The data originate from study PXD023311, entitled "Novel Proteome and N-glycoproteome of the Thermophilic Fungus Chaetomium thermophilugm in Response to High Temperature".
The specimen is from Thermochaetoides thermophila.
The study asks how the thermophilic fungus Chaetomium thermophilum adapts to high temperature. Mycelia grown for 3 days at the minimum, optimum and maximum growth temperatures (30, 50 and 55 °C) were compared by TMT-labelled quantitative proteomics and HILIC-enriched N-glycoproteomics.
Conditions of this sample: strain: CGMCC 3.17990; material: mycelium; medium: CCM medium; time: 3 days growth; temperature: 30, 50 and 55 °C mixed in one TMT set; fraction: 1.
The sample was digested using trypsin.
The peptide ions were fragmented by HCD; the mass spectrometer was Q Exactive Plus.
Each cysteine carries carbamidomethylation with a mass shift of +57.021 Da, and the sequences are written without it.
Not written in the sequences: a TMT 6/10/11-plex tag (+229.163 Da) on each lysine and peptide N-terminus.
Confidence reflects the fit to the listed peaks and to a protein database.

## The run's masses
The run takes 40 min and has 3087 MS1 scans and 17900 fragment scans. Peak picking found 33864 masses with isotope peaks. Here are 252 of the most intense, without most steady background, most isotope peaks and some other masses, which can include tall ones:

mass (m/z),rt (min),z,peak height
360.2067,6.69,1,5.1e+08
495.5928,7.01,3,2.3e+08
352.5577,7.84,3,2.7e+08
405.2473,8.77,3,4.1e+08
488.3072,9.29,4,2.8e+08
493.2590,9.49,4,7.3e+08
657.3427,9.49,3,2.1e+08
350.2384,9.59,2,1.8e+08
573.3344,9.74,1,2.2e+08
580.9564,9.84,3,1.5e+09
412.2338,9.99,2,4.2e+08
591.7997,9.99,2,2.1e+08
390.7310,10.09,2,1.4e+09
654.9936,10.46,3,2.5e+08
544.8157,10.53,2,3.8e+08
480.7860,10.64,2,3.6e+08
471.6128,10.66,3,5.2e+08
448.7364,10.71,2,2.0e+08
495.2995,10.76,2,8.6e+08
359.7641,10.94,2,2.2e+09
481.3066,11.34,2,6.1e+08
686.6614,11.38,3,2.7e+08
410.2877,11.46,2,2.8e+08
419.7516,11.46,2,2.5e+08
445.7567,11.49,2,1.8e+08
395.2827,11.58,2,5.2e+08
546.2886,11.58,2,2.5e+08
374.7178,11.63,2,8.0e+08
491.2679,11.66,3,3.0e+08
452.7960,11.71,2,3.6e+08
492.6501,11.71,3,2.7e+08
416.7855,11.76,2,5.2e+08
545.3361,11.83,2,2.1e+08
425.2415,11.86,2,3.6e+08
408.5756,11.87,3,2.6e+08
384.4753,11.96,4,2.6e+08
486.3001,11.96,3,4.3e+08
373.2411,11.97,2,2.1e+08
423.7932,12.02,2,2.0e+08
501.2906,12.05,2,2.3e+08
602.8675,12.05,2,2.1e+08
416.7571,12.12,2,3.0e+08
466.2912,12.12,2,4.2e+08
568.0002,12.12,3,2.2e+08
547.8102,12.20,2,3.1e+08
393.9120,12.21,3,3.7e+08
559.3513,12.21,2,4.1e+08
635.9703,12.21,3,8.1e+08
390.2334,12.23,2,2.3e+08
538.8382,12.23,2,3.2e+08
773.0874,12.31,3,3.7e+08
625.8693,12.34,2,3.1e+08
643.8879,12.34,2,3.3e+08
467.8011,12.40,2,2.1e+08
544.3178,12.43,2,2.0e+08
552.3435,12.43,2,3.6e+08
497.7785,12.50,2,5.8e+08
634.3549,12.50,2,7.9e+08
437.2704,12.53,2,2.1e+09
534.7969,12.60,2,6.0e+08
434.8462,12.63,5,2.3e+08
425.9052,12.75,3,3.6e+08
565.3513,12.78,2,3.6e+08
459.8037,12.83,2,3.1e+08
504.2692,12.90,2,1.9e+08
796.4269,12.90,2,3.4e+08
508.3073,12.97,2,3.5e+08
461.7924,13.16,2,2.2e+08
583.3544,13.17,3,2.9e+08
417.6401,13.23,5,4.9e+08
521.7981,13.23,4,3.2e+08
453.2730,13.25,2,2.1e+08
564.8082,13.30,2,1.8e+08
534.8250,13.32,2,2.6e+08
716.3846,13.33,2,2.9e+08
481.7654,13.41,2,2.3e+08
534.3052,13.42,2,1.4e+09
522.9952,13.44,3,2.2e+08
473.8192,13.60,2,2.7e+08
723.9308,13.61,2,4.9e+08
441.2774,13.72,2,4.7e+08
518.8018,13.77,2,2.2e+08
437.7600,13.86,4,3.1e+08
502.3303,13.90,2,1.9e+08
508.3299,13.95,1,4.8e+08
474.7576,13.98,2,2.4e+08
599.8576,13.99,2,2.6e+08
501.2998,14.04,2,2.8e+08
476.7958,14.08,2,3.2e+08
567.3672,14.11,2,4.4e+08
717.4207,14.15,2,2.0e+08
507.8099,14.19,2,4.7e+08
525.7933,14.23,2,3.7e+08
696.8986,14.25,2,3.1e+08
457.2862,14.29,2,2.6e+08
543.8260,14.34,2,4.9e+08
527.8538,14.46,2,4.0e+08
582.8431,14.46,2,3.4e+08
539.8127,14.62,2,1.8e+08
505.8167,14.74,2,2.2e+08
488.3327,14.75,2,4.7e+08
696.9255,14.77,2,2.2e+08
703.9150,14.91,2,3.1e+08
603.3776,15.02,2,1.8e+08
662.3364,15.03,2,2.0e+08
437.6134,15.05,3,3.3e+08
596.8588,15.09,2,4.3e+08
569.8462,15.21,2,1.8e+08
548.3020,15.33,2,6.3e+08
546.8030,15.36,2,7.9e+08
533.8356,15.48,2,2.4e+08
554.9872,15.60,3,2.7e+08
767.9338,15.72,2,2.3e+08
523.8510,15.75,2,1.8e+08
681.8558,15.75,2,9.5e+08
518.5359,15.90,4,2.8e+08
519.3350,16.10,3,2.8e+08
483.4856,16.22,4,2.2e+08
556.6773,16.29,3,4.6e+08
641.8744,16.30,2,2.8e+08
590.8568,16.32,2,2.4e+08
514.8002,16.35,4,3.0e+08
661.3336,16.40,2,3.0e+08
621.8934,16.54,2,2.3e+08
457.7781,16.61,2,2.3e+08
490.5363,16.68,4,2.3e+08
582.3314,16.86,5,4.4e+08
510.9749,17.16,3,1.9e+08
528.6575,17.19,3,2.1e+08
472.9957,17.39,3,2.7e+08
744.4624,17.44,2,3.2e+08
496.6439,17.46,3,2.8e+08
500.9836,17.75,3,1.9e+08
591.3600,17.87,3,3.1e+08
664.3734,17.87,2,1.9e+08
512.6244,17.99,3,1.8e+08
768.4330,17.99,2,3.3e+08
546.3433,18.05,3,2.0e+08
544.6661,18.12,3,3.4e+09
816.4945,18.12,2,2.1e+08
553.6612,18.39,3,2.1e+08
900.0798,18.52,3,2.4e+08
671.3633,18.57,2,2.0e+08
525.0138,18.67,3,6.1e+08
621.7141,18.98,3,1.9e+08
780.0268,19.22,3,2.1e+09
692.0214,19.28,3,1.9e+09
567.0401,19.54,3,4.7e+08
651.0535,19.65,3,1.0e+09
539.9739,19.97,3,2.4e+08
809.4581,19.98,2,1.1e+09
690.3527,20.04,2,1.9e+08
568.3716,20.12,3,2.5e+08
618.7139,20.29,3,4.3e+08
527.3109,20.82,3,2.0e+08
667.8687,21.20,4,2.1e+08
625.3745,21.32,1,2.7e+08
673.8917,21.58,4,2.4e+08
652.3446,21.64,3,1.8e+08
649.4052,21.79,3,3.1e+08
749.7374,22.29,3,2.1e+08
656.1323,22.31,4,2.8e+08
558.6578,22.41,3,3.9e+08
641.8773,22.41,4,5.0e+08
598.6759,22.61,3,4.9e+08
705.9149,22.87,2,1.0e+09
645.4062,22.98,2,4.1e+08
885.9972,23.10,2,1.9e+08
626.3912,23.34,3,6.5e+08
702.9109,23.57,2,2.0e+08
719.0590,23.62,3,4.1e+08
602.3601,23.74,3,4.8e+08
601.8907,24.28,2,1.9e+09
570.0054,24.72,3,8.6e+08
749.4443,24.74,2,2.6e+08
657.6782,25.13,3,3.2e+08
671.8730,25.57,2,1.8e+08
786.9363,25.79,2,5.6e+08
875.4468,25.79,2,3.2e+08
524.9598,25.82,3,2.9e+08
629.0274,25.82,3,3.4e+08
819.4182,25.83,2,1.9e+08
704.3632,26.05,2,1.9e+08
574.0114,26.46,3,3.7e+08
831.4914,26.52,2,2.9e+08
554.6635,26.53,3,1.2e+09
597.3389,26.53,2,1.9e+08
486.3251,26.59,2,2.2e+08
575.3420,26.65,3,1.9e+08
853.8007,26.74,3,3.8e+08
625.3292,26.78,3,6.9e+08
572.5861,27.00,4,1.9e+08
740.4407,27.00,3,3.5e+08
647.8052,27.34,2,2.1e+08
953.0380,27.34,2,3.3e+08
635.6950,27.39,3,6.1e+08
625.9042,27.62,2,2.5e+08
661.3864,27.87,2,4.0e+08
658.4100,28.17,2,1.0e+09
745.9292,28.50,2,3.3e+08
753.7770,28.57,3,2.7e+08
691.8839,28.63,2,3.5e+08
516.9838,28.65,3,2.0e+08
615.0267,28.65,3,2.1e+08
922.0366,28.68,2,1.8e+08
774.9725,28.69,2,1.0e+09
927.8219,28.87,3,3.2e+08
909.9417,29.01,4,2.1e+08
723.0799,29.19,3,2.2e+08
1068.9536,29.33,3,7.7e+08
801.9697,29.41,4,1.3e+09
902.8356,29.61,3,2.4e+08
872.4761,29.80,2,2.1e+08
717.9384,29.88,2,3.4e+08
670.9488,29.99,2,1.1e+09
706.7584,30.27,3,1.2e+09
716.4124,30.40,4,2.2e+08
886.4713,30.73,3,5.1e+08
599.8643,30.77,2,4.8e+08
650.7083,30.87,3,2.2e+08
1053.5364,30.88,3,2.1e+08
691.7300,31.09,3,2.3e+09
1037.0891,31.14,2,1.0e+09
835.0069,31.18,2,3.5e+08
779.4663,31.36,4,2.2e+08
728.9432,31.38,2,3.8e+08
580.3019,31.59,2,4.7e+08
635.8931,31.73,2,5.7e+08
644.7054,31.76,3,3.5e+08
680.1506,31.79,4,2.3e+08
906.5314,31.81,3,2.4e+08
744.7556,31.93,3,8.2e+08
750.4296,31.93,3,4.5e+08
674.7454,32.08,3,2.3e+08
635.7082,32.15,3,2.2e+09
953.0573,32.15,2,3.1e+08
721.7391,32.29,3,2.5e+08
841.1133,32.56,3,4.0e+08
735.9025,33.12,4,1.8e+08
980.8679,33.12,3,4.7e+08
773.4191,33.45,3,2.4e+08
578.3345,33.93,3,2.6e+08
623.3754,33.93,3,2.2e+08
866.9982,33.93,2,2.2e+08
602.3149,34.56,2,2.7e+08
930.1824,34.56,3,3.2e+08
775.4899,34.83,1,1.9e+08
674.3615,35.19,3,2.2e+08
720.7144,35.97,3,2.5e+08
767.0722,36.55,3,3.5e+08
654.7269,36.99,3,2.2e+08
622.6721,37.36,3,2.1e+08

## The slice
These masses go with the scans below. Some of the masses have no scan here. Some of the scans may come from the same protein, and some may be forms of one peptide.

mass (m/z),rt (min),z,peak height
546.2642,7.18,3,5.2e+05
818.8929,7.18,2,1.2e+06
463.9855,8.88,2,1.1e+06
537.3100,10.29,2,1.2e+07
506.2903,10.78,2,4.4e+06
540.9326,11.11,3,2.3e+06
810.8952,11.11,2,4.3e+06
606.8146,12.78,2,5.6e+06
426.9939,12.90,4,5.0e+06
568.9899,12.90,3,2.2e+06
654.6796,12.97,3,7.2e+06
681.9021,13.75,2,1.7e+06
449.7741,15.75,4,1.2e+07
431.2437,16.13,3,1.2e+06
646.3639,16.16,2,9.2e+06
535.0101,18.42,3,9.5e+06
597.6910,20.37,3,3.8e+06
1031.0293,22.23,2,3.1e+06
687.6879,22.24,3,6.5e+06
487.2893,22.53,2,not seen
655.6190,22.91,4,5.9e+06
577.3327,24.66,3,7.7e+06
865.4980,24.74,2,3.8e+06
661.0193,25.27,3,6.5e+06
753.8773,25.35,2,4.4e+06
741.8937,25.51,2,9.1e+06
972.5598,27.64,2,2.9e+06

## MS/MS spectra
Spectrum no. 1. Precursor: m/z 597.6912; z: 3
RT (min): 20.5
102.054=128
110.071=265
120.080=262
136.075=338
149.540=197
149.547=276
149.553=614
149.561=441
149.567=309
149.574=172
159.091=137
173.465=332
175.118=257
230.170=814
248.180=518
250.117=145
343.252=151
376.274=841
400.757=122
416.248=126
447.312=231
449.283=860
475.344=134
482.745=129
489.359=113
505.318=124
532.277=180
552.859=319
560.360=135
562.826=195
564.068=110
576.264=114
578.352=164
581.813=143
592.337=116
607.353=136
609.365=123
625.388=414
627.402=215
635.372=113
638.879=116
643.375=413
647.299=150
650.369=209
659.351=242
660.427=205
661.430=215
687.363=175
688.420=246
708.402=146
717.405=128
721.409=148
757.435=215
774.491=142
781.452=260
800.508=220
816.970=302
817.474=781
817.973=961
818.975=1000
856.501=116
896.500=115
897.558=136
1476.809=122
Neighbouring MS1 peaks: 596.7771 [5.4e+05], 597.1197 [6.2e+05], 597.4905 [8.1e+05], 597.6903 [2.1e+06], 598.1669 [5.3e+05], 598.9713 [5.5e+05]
Putative peptide: WVGDKELEK
Confidence in the match: 0.65
Not ruled out: none of these, 0.35
Source protein: mRNA 3'-end-processing protein (CTHT_0059230, G0SD77, Chaetomium thermophilum), if the peptide is right
What each peak is:
- imm. E, 102.054
- imm. W, 159.091
- cleaved tag, 230.170
- y1, 376.274
- b1, 416.248
- y2, 505.318
- y5^2+, 552.859
- b7-NH3^2+, 635.372
- y7^2+, 638.879
- b4, 687.363
- y8^2+, 688.420
- b8^2+, 708.402

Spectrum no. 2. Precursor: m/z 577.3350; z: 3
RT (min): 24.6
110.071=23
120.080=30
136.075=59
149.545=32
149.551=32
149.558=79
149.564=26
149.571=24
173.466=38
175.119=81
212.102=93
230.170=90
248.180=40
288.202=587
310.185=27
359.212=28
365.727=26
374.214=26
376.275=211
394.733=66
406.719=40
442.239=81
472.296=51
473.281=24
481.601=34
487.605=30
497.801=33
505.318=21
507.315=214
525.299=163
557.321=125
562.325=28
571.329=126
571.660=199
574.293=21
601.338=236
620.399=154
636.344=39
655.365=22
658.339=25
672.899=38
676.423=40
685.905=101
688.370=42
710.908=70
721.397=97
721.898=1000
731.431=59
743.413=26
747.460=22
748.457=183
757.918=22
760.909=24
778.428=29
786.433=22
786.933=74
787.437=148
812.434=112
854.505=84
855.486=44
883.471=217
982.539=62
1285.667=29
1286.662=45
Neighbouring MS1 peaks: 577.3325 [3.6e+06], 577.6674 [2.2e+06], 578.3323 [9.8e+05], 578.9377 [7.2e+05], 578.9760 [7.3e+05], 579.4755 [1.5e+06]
Putative peptide: EIEPNAVQLMK
Confidence in the match: 0.99
Source protein: Pumilio homology domain family member 3 (CTHT_0023280, G0S4R7, Chaetomium thermophilum)
What each peak is:
- cleaved tag, 230.170
- b1, 359.212
- y1, 376.275
- b2, 472.296
- y2, 507.315
- p-H2O^3+, 571.329
- p-NH3^3+, 571.660
- b3, 601.338
- y3, 620.399
- y4-NH3, 731.431
- y4, 748.457
- b5, 812.434
- b6, 883.471
- b7, 982.539

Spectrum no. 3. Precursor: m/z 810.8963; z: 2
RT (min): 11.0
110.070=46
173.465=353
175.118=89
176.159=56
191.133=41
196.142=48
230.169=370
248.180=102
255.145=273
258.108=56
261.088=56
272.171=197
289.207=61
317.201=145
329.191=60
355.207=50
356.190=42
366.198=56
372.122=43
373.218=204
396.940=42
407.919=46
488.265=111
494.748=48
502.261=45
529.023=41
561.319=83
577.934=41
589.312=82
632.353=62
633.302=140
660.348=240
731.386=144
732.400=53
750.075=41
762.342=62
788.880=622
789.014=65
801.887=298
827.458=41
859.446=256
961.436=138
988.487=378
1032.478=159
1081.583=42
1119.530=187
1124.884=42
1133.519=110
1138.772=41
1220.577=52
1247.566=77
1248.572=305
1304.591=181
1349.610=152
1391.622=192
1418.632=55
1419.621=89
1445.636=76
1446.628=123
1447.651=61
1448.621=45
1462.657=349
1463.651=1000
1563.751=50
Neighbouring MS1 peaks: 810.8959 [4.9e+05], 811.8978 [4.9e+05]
Putative peptide: SGNTAAQEMETPR
Confidence in the match: 0.99
Source protein: Putative heat shock protein (CTHT_0021290, G0S8C8, Chaetomium thermophilum)
What each peak is:
- y1, 175.118
- cleaved tag, 230.169
- y2-NH3, 255.145
- int QE, 258.108
- int EM, 261.088
- y2, 272.171
- a1, 289.207
- b1, 317.201
- y3-H2O, 355.207
- y3-NH3, 356.190
- y3, 373.218
- b3, 488.265
- y4, 502.261
- a4, 561.319
- b4, 589.312
- a5, 632.353
- y5, 633.302
- b5, 660.348
- b6, 731.386
- y6, 762.342
- p-H2O^2+, 801.887
- b7, 859.446
- y8, 961.436
- b8, 988.487
- y9, 1032.478
- b9, 1119.530
- y10, 1133.519
- a10, 1220.577
- y11, 1247.566
- b10, 1248.572
- y12, 1304.591
- b11, 1349.610

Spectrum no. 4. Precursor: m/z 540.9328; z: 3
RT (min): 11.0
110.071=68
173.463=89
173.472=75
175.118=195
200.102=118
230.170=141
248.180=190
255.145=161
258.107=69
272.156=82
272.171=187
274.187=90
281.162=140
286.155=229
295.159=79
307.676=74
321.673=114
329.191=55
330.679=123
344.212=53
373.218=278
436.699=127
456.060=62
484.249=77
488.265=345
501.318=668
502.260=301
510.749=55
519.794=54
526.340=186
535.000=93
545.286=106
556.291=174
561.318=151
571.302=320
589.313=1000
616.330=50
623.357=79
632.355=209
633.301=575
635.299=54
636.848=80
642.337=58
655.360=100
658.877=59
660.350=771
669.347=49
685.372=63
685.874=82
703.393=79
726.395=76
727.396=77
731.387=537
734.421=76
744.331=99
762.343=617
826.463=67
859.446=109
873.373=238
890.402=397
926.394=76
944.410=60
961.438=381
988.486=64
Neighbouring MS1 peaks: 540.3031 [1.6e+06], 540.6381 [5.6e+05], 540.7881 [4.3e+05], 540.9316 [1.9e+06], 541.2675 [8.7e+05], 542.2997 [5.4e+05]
The same neutral mass as scan 3, at another charge and at about the same time. Shared peaks include that scan's b8, y1, y2, y3, y4, y5, y6 and y8.
Putative peptide: SGNTAAQEMETPR
Confidence in the match: 0.99
Source protein: Putative heat shock protein (CTHT_0021290, G0S8C8, Chaetomium thermophilum)
What each peak is:
- y1, 175.118
- int AQ, 200.102
- cleaved tag, 230.170
- y2-NH3, 255.145
- int QE, 258.107
- y2, 272.171
- y3, 373.218
- y7-H2O^2+, 436.699
- y4-H2O, 484.249
- b3, 488.265
- y4, 502.260
- a4, 561.318
- b4-H2O, 571.302
- b4, 589.313
- a5, 632.355
- y5, 633.301
- b5-H2O, 642.337
- b5, 660.350
- a6, 703.393
- b6, 731.387
- y6-H2O, 744.331
- y6, 762.343
- b7, 859.446
- y7-NH3, 873.373
- y7, 890.402
- y8-NH3, 944.410
- y8, 961.438
- b8, 988.486

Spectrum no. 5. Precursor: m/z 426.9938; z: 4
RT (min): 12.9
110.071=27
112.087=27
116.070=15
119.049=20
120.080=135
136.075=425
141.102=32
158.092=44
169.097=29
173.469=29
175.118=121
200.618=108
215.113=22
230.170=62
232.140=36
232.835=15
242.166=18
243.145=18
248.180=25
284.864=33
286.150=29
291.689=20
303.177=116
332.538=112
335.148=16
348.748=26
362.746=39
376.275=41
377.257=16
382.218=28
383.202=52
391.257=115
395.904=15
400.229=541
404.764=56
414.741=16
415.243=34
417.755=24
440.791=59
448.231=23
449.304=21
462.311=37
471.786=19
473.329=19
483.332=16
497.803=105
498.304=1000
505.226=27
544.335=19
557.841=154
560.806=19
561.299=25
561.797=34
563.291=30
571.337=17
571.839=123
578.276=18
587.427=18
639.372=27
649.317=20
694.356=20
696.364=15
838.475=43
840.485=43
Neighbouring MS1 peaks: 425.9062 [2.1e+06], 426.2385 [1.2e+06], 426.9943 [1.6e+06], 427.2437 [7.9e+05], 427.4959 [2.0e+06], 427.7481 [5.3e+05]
Putative peptide: KHGVDFYPAGR
Confidence in the match: 0.99
Source protein: Homoaconitase, mitochondrial (CTHT_0069590, G0SHD0, Chaetomium thermophilum)
What each peak is:
- imm. H, 110.071
- imm. R-NH3, 112.087
- imm. F, 120.080
- imm. Y, 136.075
- int PA-CO, 141.102
- y1-NH3, 158.092
- int PA, 169.097
- y1, 175.118
- y4^2+, 200.618
- y2-NH3, 215.113
- cleaved tag, 230.170
- y2, 232.140
- b2^3+, 242.166
- y3-NH3, 286.150
- y3, 303.177
- b5^3+, 332.538
- b2^2+, 362.746
- y4-H2O, 382.218
- y4-NH3, 383.202
- b3^2+, 391.257
- y4, 400.229
- b4^2+, 440.791
- b5^2+, 498.304
- y5, 563.291
- b6^2+, 571.839
- b1, 587.427

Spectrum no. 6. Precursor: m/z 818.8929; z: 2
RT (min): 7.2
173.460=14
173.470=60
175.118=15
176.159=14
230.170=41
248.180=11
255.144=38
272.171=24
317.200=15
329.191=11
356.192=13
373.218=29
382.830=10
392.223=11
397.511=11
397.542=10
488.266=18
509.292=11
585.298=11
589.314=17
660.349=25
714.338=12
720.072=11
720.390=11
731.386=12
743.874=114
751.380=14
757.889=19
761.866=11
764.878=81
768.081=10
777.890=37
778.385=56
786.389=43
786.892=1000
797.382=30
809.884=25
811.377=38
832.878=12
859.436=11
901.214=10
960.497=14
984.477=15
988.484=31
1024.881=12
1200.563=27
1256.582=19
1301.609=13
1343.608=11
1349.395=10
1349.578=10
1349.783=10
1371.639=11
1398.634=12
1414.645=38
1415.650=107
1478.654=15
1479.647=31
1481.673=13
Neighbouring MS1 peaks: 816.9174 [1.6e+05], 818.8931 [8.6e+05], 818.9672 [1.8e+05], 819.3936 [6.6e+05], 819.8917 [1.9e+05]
Against scan 3, the neutral mass is about 15.99 Da heavier. Shared peaks include scan 3's b4, b5, b6, b7, b8, y1, y2 and y3.
Putative peptide: SGNTAAQEM[+15.9949]ETPR
Confidence in the match: 0.90
Source protein: Putative heat shock protein (CTHT_0021290, G0S8C8, Chaetomium thermophilum)
What each peak is:
- y1, 175.118
- cleaved tag, 230.170
- y2-NH3, 255.144
- y2, 272.171
- b1, 317.200
- y3-NH3, 356.192
- y3, 373.218
- b3, 488.266
- y5-CH4SO, 585.298
- b4, 589.314
- b5, 660.349
- y6-CH4SO, 714.338
- b6, 731.386
- p-CH4SO^2+, 786.892
- p-H2O^2+, 809.884
- b7, 859.436
- a8, 960.497
- y9-CH4SO, 984.477
- b8, 988.484
- b10-CH4SO, 1200.563
- y12-CH4SO, 1256.582
- b11-CH4SO, 1301.609

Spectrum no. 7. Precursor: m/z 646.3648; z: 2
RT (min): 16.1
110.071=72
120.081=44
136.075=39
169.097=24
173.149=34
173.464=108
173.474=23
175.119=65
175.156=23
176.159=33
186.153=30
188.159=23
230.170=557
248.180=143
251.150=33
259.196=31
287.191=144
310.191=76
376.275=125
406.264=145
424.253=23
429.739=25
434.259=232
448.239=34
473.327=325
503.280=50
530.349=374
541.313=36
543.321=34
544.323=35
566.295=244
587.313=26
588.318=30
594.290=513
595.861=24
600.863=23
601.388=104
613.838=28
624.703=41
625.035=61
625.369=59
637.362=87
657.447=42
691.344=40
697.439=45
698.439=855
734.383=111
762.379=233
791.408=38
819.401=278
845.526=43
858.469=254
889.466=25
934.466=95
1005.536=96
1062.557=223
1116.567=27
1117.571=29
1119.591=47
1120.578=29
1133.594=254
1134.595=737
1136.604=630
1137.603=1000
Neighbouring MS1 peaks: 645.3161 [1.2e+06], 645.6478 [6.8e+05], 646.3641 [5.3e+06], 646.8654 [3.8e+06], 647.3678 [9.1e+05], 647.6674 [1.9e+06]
Putative peptide: GFCPAGPK
Confidence in the match: 0.99
Source protein: mRNA 3'-end-processing protein (CTHT_0059230, G0SD77, Chaetomium thermophilum)
What each peak is:
- imm. F, 120.081
- int PA, 169.097
- cleaved tag, 230.170
- a1, 259.196
- b1, 287.191
- y1, 376.275
- a2, 406.264
- y6^2+, 429.739
- b2, 434.259
- y2, 473.327
- y3, 530.349
- a3, 566.295
- b3, 594.290
- y4, 601.388
- p-H2O^2+, 637.362
- b4, 691.344
- y5, 698.439
- a5, 734.383
- b5, 762.379
- a6, 791.408
- b6, 819.401
- y6, 858.469
- y7, 1005.536

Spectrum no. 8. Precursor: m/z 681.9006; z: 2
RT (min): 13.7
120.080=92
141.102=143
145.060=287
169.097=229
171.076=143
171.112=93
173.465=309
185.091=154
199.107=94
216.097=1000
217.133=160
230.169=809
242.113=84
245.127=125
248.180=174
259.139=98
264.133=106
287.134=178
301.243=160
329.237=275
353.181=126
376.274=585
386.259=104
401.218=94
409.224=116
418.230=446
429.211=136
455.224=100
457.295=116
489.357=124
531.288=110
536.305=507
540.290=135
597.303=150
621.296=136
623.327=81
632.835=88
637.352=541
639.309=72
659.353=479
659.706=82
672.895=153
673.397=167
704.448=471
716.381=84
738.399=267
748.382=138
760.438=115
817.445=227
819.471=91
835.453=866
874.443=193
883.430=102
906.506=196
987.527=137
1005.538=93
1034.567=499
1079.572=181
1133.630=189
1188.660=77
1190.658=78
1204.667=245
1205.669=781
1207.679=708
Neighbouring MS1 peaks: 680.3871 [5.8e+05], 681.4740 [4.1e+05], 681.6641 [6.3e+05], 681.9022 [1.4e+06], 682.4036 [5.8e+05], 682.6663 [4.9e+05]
Putative peptide: VGASDSQLK
Confidence in the match: 0.99
Source protein: DNA mismatch repair protein msh2-like protein (CTHT_0016610, G0S2B1, Chaetomium thermophilum)
What each peak is:
- int GAS, 216.097
- cleaved tag, 230.169
- a1, 301.243
- b1, 329.237
- y1, 376.274
- b2, 386.259
- b3, 457.295
- y2, 489.357
- b5, 659.353
- p-H2O^2+, 672.895
- p-H2O^2+ isotope, 673.397
- y4, 704.448
- y5, 819.471
- b7, 874.443
- y6, 906.506
- b8, 987.527
- y8, 1034.567

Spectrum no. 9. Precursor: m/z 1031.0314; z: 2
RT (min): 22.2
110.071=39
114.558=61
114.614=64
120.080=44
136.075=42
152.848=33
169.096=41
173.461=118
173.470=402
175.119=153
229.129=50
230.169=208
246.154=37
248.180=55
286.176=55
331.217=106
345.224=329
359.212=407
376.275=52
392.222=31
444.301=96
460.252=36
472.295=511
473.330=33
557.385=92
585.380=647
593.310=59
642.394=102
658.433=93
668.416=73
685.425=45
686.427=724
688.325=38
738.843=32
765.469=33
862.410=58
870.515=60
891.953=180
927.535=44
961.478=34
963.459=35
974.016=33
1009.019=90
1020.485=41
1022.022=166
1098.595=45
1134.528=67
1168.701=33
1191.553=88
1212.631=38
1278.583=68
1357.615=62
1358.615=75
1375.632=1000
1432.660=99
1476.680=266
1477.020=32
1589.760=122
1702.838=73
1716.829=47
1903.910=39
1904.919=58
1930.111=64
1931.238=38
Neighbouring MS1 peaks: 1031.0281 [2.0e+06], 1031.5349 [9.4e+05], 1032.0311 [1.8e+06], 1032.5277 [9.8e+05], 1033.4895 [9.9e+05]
Putative peptide: ELLTPSGGGGGGGGAGFDVAR
Confidence in the match: 0.99
Source protein: Putative GTP-binding protein (CTHT_0024120, G0S5A5, Chaetomium thermophilum)
What each peak is:
- imm. F, 120.080
- y1, 175.119
- y2-NH3, 229.129
- cleaved tag, 230.169
- y2, 246.154
- a1, 331.217
- y3, 345.224
- b1, 359.212
- a2, 444.301
- y4, 460.252
- b2, 472.295
- a3, 557.385
- b3, 585.380
- a4, 658.433
- b4-H2O, 668.416
- b4, 686.427
- y17^2+, 688.325
- y18^2+, 738.843
- b5-H2O, 765.469
- b6, 870.515
- b7, 927.535
- y11, 963.459
- y12, 1020.485
- p-H2O^2+, 1022.022
- b10, 1098.595
- y14, 1134.528
- y15, 1191.553
- b12, 1212.631
- y16, 1278.583
- y17-H2O, 1357.615
- y17-NH3, 1358.615
- y17, 1375.632
- y18, 1476.680
- y19, 1589.760
- y20, 1702.838
- b18, 1716.829

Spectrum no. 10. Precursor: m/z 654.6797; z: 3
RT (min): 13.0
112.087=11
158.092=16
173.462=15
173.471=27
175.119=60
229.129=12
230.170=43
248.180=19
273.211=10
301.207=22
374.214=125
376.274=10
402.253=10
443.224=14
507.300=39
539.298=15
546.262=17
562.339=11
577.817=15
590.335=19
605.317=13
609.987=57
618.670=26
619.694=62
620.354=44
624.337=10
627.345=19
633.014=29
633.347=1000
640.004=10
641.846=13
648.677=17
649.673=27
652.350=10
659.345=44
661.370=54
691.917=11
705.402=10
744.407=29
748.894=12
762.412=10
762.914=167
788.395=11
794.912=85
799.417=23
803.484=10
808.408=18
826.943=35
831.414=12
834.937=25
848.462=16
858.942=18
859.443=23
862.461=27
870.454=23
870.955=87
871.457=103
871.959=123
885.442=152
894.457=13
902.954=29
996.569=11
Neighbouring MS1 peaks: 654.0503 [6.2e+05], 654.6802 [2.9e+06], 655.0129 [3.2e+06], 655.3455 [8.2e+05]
Putative peptide: ATTSAM[+15.9949]LRPELGDQAR
Confidence in the match: 0.99
Source protein: Homoaconitase, mitochondrial (CTHT_0069590, G0SHD0, Chaetomium thermophilum)
What each peak is:
- imm. R-NH3, 112.087
- y1-NH3, 158.092
- y1, 175.119
- y2-NH3, 229.129
- cleaved tag, 230.170
- a1, 273.211
- b1, 301.207
- y3, 374.214
- b2, 402.253
- y8^2+, 443.224
- b8^2+, 539.298
- y5, 546.262
- a4, 562.339
- y10^2+, 577.817
- b4, 590.335
- p-CH4SO^3+, 633.347
- p-H2O^3+, 648.677
- b10^2+, 652.350
- y6, 659.345
- b5, 661.370
- b6-CH4SO, 744.407
- y7, 788.395
- b13^2+, 794.912
- y15-CH4SO^2+, 799.417
- b6, 808.408
- y15^2+, 831.414
- b14^2+, 858.942
- b14^2+ isotope, 859.443
- y8, 885.442
- b15^2+, 894.457

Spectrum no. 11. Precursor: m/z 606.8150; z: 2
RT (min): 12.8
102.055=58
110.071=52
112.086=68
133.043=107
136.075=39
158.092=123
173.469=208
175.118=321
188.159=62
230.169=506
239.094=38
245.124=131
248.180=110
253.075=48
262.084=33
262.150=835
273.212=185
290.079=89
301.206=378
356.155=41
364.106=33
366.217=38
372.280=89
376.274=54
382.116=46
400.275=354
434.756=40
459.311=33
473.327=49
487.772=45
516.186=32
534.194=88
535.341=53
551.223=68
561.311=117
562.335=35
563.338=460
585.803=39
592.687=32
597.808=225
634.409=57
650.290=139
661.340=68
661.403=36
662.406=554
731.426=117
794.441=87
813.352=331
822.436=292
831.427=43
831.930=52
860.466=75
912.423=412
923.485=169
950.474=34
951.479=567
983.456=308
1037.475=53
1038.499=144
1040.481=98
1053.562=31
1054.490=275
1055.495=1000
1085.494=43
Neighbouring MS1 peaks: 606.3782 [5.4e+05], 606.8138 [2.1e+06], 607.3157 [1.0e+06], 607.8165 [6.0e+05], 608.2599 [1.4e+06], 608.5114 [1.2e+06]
Putative peptide: AVYVCESR
Confidence in the match: 0.99
Source protein: Uncharacterized protein (CTHT_0048940, G0SB54, Chaetomium thermophilum)
What each peak is:
- imm. E, 102.055
- imm. R-NH3, 112.086
- imm. C(cam), 133.043
- imm. Y, 136.075
- y1-NH3, 158.092
- y1, 175.118
- cleaved tag, 230.169
- y2-NH3, 245.124
- int CE-CO, 262.084
- y2, 262.150
- a1, 273.212
- int CE, 290.079
- b1, 301.206
- a2, 372.280
- b2, 400.275
- y4-NH3, 534.194
- a3, 535.341
- y4, 551.223
- b3, 563.338
- p-H2O^2+, 597.808
- a4, 634.409
- y5, 650.290
- b4, 662.406
- a5, 794.441
- y6, 813.352
- b5, 822.436
- y7, 912.423
- a6, 923.485
- b6, 951.479

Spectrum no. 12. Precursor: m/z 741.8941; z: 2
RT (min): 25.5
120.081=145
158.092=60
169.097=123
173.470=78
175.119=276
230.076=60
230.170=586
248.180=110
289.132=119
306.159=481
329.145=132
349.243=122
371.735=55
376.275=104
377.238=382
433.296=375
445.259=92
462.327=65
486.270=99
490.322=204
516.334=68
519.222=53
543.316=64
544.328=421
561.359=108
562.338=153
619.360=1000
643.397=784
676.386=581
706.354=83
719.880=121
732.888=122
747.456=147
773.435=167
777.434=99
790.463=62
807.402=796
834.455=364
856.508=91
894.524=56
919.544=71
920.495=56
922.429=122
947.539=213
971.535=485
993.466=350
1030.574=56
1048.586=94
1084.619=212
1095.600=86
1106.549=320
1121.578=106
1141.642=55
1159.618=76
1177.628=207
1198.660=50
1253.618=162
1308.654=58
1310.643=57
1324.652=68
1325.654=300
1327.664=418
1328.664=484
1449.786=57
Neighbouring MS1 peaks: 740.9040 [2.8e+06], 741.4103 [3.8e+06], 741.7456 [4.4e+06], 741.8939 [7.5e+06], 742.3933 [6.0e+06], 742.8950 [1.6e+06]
Putative peptide: FIADTGITEMR
Confidence in the match: 0.99
Source protein: PSP proline-rich domain-containing protein (CTHT_0006280, G0RYD3, Chaetomium thermophilum)
What each peak is:
- imm. F, 120.081
- y1-NH3, 158.092
- y1, 175.119
- cleaved tag, 230.170
- y2-NH3, 289.132
- y2, 306.159
- a1, 349.243
- b1, 377.238
- a2, 462.327
- b2, 490.322
- y4-NH3, 519.222
- b3, 561.359
- b4, 676.386
- y6, 706.354
- p-H2O^2+, 732.888
- b5, 777.434
- y7, 807.402
- b6, 834.455
- a7, 919.544
- y8, 922.429
- b7, 947.539
- y9, 993.466
- b8-H2O, 1030.574
- b8, 1048.586
- y10, 1106.549
- b9-H2O, 1159.618
- b9, 1177.628

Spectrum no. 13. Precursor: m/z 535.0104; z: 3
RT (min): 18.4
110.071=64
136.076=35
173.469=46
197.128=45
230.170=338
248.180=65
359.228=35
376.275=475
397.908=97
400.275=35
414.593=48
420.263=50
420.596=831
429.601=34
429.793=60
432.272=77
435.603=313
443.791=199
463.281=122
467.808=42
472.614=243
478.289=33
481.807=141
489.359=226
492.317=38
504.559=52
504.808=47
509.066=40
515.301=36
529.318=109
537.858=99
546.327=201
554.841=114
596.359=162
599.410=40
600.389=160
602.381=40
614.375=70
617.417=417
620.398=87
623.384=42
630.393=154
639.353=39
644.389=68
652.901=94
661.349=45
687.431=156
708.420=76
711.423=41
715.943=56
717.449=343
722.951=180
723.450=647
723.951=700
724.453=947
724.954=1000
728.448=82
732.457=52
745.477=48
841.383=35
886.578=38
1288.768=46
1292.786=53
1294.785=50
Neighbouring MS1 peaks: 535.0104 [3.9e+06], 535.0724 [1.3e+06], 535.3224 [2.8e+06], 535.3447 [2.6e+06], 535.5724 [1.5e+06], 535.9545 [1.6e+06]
Putative peptide: GIEKPPFK
Confidence in the match: 0.99
Source protein: PSP proline-rich domain-containing protein (CTHT_0006280, G0RYD3, Chaetomium thermophilum)
What each peak is:
- cleaved tag, 230.170
- y4^2+, 359.228
- y1, 376.275
- b2, 400.275
- b4^2+, 443.791
- b5^2+, 492.317
- b3, 529.318
- y5^2+, 537.858
- y6^2+, 602.381
- b7^2+, 614.375
- y3, 620.398
- y4, 717.449
- b4, 886.578

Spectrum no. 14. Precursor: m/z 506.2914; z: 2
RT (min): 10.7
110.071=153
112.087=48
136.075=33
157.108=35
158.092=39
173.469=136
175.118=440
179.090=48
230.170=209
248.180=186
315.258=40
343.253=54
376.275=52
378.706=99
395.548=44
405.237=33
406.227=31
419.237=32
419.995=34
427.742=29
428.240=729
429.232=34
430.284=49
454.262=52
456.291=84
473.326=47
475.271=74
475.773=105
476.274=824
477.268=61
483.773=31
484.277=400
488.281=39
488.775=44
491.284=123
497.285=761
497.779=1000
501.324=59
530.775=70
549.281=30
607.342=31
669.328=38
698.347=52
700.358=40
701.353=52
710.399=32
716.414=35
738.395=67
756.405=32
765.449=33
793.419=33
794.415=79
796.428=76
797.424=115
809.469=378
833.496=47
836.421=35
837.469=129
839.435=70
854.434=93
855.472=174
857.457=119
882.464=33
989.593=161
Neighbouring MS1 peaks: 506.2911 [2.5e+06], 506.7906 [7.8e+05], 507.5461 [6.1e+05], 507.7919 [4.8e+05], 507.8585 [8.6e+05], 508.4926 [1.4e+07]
Putative peptide: no peptide assigned

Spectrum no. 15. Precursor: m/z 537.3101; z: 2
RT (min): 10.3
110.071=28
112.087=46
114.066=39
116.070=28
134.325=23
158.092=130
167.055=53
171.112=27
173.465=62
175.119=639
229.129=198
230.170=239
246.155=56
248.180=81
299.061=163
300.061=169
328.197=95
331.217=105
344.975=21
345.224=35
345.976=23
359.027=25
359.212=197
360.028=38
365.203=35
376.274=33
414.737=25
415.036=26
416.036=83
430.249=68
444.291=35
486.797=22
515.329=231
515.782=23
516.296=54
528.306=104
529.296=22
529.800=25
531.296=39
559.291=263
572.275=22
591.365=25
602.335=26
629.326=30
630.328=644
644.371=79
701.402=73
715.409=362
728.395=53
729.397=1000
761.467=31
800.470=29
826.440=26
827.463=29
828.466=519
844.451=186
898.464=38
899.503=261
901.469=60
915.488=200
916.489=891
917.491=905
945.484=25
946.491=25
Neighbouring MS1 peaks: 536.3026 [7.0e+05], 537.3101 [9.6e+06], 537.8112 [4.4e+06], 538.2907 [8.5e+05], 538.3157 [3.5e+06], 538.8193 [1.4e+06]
Putative peptide: EAEAVVAR
Confidence in the match: 0.99
Source protein: NAD-dependent epimerase/dehydratase domain-containing protein (CTHT_0024870, G0S5N2, Chaetomium thermophilum)
What each peak is:
- imm. R-NH3, 112.087
- y1-NH3, 158.092
- int AV, 171.112
- y1, 175.119
- y2-NH3, 229.129
- cleaved tag, 230.170
- y2, 246.155
- y3-NH3, 328.197
- a1, 331.217
- y3, 345.224
- b1, 359.212
- b2, 430.249
- y4, 444.291
- y5, 515.329
- p-H2O^2+, 528.306
- a3, 531.296
- b3, 559.291
- a4, 602.335
- b4, 630.328
- y6, 644.371
- a5, 701.402
- y7, 715.409
- b5, 729.397
- a6, 800.470
- b6, 828.466
- b7, 899.503

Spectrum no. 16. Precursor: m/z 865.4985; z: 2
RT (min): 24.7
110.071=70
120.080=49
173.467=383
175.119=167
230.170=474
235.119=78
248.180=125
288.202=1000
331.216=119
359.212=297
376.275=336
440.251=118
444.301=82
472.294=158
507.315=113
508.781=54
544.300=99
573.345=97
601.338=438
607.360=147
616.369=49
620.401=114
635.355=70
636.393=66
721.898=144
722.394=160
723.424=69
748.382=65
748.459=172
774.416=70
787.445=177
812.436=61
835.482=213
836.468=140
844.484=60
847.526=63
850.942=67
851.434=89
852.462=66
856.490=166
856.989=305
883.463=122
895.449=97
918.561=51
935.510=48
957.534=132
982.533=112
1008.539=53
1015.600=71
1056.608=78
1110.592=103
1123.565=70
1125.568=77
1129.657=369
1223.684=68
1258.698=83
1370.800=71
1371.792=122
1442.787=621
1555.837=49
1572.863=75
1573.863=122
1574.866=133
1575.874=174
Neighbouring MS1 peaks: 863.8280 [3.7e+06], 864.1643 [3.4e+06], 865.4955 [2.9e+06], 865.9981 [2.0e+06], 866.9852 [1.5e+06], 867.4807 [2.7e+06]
The same neutral mass as scan 2, at another charge and at about the same time. Recurring here: that scan's b3, b5, b6, b7, y1, y2, y3 and y4.
Putative peptide: EIEPNAVQLMK
Confidence in the match: 0.99
Source protein: Pumilio homology domain family member 3 (CTHT_0023280, G0S4R7, Chaetomium thermophilum)
What each peak is:
- cleaved tag, 230.170
- a1, 331.216
- b1, 359.212
- y1, 376.275
- a2, 444.301
- b2, 472.294
- y2, 507.315
- a3, 573.345
- b3, 601.338
- y3, 620.401
- y4, 748.459
- b5, 812.436
- y5, 847.526
- p-H2O^2+, 856.490
- p-NH3^2+, 856.989
- b6, 883.463
- y6, 918.561
- b7, 982.533
- b8, 1110.592
- y8, 1129.657
- b9, 1223.684
- y9, 1258.698
- y10, 1371.792

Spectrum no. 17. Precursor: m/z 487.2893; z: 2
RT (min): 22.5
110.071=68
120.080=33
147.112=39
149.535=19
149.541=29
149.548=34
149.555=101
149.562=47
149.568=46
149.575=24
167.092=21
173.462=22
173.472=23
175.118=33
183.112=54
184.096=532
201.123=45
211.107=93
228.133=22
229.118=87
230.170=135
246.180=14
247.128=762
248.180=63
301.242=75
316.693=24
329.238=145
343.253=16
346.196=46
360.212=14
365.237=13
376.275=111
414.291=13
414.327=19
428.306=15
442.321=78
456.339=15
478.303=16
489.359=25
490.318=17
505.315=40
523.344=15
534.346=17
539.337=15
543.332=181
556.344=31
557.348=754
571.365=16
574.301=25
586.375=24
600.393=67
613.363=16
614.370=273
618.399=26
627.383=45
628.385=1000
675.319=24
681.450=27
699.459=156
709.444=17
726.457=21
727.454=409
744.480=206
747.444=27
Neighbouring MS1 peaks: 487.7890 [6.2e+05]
Putative peptide: none found

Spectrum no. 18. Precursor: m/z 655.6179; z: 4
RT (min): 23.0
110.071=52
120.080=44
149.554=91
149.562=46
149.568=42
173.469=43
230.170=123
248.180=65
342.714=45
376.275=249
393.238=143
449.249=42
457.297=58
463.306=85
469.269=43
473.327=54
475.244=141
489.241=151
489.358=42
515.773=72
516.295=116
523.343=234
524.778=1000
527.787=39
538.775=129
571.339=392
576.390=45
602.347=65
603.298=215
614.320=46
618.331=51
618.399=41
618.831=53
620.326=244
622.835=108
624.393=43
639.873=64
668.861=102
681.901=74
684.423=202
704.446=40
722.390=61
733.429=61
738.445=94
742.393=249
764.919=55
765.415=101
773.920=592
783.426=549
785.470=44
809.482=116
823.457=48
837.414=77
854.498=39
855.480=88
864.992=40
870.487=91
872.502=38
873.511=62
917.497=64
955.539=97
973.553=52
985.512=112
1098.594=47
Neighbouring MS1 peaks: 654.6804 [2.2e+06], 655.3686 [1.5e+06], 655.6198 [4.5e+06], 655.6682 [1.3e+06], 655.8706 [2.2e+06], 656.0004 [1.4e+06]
Putative peptide: GGLNITSTVPLTHIDHDEIK isolated at M+1
Confidence in the match: 0.99
Source protein: Putative GTP-binding protein (CTHT_0024120, G0S5A5, Chaetomium thermophilum)
What each peak is:
- imm. H, 110.071
- cleaved tag, 230.170
- y1, 376.275
- int PLTH, 449.249
- b3, 457.297
- y2, 489.358
- b4, 571.339
- y8^2+, 618.331
- y3, 618.399
- y8^2+ isotope, 618.831
- y9^2+, 668.861
- b5, 684.423
- y4, 733.429
- y11-H2O^2+, 764.919
- y11-NH3^2+, 765.415
- y11^2+, 773.920
- b6, 785.470
- y12^2+, 823.457
- b7-H2O, 854.498
- b7-NH3, 855.480
- y5, 870.487
- b7, 872.502
- b7 isotope, 873.511
- y14^2+, 917.497
- b8-H2O, 955.539
- b8, 973.553
- y6, 985.512
- y7, 1098.594

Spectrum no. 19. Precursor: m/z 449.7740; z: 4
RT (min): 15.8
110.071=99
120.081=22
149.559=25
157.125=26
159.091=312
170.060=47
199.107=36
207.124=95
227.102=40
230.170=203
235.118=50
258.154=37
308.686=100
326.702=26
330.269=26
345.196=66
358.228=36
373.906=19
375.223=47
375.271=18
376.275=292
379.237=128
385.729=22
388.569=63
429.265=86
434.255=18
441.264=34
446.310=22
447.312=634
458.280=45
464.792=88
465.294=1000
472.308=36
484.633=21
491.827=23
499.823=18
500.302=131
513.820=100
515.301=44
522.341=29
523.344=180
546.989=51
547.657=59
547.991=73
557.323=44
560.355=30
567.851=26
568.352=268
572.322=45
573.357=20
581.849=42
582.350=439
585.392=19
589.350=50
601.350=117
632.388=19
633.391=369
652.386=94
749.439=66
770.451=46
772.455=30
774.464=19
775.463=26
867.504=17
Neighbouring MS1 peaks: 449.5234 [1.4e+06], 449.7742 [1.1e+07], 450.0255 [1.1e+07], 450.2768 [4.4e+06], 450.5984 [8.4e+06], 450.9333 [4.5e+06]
Putative peptide: DLGGKPHWAK
Confidence in the match: 0.99
Source protein: D-arabinono-1,4-lactone oxidase (CTHT_0014270, G0S1N8, Chaetomium thermophilum)
What each peak is:
- imm. H, 110.071
- imm. W, 159.091
- int PH-CO, 207.124
- cleaved tag, 230.170
- int PH, 235.118
- y3-NH3^2+, 308.686
- b1, 345.196
- y1, 376.275
- y4^2+, 385.729
- b7^3+, 388.569
- y5^2+, 434.255
- y2, 447.312
- b2, 458.280
- b5^2+, 465.294
- int GGK, 472.308
- y9^3+, 484.633
- b6^2+, 513.820
- b3, 515.301
- b4, 572.322
- b7^2+, 582.350
- int LGGK, 585.392
- y3, 633.391
- y4, 770.451
- y5, 867.504
Another precursor seems to contribute: QAATPEFK, 3+, precursor 450.60. Ions: b2 429.265, b3 500.302, y2 523.344, b4 601.350, y3 652.386, y4 749.439

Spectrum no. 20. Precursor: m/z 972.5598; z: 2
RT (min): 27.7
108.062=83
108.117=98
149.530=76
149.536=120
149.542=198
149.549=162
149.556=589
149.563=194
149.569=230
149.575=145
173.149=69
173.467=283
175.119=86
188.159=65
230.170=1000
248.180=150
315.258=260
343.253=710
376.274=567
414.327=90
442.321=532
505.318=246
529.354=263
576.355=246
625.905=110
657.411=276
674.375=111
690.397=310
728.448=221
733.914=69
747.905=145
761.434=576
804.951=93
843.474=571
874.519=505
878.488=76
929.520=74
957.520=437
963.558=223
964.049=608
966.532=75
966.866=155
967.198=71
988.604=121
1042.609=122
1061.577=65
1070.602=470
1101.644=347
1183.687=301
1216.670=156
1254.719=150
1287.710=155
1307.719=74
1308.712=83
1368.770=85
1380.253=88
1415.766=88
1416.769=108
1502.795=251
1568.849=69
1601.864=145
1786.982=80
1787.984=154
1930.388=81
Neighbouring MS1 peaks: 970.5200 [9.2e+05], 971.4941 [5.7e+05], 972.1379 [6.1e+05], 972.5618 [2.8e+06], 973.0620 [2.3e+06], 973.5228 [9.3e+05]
Putative peptide: LVSQADNIIANAEK
Confidence in the match: 0.99
Source protein: Homoaconitase, mitochondrial (CTHT_0069590, G0SHD0, Chaetomium thermophilum)
What each peak is:
- cleaved tag, 230.170
- a1, 315.258
- b1, 343.253
- y1, 376.274
- a2, 414.327
- b2, 442.321
- y2, 505.318
- b3, 529.354
- y3, 576.355
- b4, 657.411
- y4, 690.397
- b5, 728.448
- y5, 761.434
- b6, 843.474
- y6, 874.519
- a7, 929.520
- b7, 957.520
- p-H2O^2+, 963.558
- p-NH3^2+, 964.049
- a8, 1042.609
- b8, 1070.602
- y8, 1101.644
- b9, 1183.687
- y9, 1216.670
- b10, 1254.719
- y10, 1287.710
- b11, 1368.770
- y11, 1415.766
- y11 isotope, 1416.769
- y12, 1502.795
- b13, 1568.849
- y13, 1601.864

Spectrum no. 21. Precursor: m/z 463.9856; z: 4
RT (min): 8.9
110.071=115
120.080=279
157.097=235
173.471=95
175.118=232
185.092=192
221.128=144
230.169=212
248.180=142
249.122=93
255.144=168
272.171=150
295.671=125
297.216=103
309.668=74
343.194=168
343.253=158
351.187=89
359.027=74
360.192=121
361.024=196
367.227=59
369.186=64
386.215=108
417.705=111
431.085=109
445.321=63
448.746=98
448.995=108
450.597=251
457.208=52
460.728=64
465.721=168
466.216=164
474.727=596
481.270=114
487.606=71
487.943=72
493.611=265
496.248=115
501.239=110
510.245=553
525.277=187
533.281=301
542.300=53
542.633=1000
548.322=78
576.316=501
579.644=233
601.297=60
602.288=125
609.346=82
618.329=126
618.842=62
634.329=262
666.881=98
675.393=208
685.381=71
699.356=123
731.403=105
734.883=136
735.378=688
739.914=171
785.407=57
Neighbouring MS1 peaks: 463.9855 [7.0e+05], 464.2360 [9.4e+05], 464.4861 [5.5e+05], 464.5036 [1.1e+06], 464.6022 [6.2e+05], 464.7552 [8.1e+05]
Putative peptide: HNHTN[+0.9840]NAVTTFNPR
Confidence in the match: 0.80
Not ruled out: HNHTNN[+0.9840]AVTTFNPR, 0.15
These differ only in where the modification sits.
Source protein: Putative heat shock protein (CTHT_0021290, G0S8C8, Chaetomium thermophilum)
What each peak is (top candidate):
- imm. H, 110.071
- imm. F, 120.080
- y1, 175.118
- int TF-CO, 221.128
- cleaved tag, 230.169
- int TF, 249.122
- y2-NH3, 255.144
- y2, 272.171
- b3^2+, 309.668
- b4-H2O^2+, 351.187
- b4^2+, 360.192
- b1, 367.227
- y3-NH3, 369.186
- y3, 386.215
- b5^2+, 417.705
- b6-H2O^2+, 465.721
- b6-NH3^2+, 466.216
- b6^2+, 474.727
- b2, 481.270
- b7-H2O^2+, 501.239
- b7^2+, 510.245
- y4, 533.281
- b3-NH3, 601.297
- b3, 618.329
- y5, 634.329
- y6, 735.378

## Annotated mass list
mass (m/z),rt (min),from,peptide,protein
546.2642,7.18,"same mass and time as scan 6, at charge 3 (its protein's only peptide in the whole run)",SGNTAAQEM[+15.9949]ETPR,Putative heat shock protein (G0S8C8) (rests on one peptide)
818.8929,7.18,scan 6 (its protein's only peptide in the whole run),SGNTAAQEM[+15.9949]ETPR,Putative heat shock protein (G0S8C8) (rests on one peptide)
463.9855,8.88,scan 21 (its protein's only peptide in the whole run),HNHTN[+0.9840]NAVTTFNPR (site uncertain),Putative heat shock protein (G0S8C8) (rests on one peptide)
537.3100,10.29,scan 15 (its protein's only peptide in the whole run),EAEAVVAR,NAD-dependent epimerase/dehydratase domain-containing protein (G0S5N2) (rests on one peptide)
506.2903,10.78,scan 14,no label,-
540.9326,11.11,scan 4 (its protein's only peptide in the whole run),SGNTAAQEMETPR,Putative heat shock protein (G0S8C8) (rests on one peptide)
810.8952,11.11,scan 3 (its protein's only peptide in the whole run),SGNTAAQEMETPR,Putative heat shock protein (G0S8C8) (rests on one peptide)
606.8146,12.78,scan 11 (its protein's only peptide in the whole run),AVYVCESR,Uncharacterized protein (G0SB54) (rests on one peptide)
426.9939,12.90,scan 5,KHGVDFYPAGR,"Homoaconitase, mitochondrial (G0SHD0)"
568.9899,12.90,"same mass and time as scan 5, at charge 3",KHGVDFYPAGR,"Homoaconitase, mitochondrial (G0SHD0)"
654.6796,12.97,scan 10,ATTSAM[+15.9949]LRPELGDQAR,"Homoaconitase, mitochondrial (G0SHD0)"
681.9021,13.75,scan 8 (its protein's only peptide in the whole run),VGASDSQLK,DNA mismatch repair protein msh2-like protein (G0S2B1) (rests on one peptide)
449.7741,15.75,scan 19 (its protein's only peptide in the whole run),DLGGKPHWAK,"D-arabinono-1,4-lactone oxidase (G0S1N8) (rests on one peptide)"
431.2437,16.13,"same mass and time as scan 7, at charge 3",GFCPAGPK,mRNA 3'-end-processing protein (G0SD77)
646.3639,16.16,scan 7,GFCPAGPK,mRNA 3'-end-processing protein (G0SD77)
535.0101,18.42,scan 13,GIEKPPFK,PSP proline-rich domain-containing protein (G0RYD3)
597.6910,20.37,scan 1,WVGDKELEK (uncertain),"mRNA 3'-end-processing protein (G0SD77), if the peptide is right"
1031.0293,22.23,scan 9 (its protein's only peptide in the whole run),ELLTPSGGGGGGGGAGFDVAR,Putative GTP-binding protein (G0S5A5) (rests on one peptide)
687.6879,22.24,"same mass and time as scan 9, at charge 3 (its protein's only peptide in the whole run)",ELLTPSGGGGGGGGAGFDVAR,Putative GTP-binding protein (G0S5A5) (rests on one peptide)
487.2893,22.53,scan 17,no label,-
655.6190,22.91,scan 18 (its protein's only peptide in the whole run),GGLNITSTVPLTHIDHDEIK isolated at M+1,Putative GTP-binding protein (G0S5A5) (rests on one peptide)
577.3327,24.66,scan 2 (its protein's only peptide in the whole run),EIEPNAVQLMK,Pumilio homology domain family member 3 (G0S4R7) (rests on one peptide)
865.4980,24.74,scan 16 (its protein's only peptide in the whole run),EIEPNAVQLMK,Pumilio homology domain family member 3 (G0S4R7) (rests on one peptide)
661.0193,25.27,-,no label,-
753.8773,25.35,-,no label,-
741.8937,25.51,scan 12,FIADTGITEMR,PSP proline-rich domain-containing protein (G0RYD3)
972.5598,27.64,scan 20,LVSQADNIIANAEK,"Homoaconitase, mitochondrial (G0SHD0)"

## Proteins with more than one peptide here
- Scans 3, 4, 6 and 21: 2 peptides of Putative heat shock protein (CTHT_0021290, G0S8C8, Chaetomium thermophilum). These scans cover residues 56-69 and 129-141 of its 257 residues.
- Scans 5, 10 and 20: 3 peptides of Homoaconitase, mitochondrial (CTHT_0069590, G0SHD0, Chaetomium thermophilum). These scans cover residues 169-179, 323-338 and 564-577 of its 791 residues.
- Scans 9 and 18: 2 peptides of Putative GTP-binding protein (CTHT_0024120, G0S5A5, Chaetomium thermophilum). These scans cover residues 41-61 and 187-206 of its 368 residues.
- Scans 12 and 13: 2 peptides of PSP proline-rich domain-containing protein (CTHT_0006280, G0RYD3, Chaetomium thermophilum). These scans cover residues 195-202 and 206-216 of its 591 residues.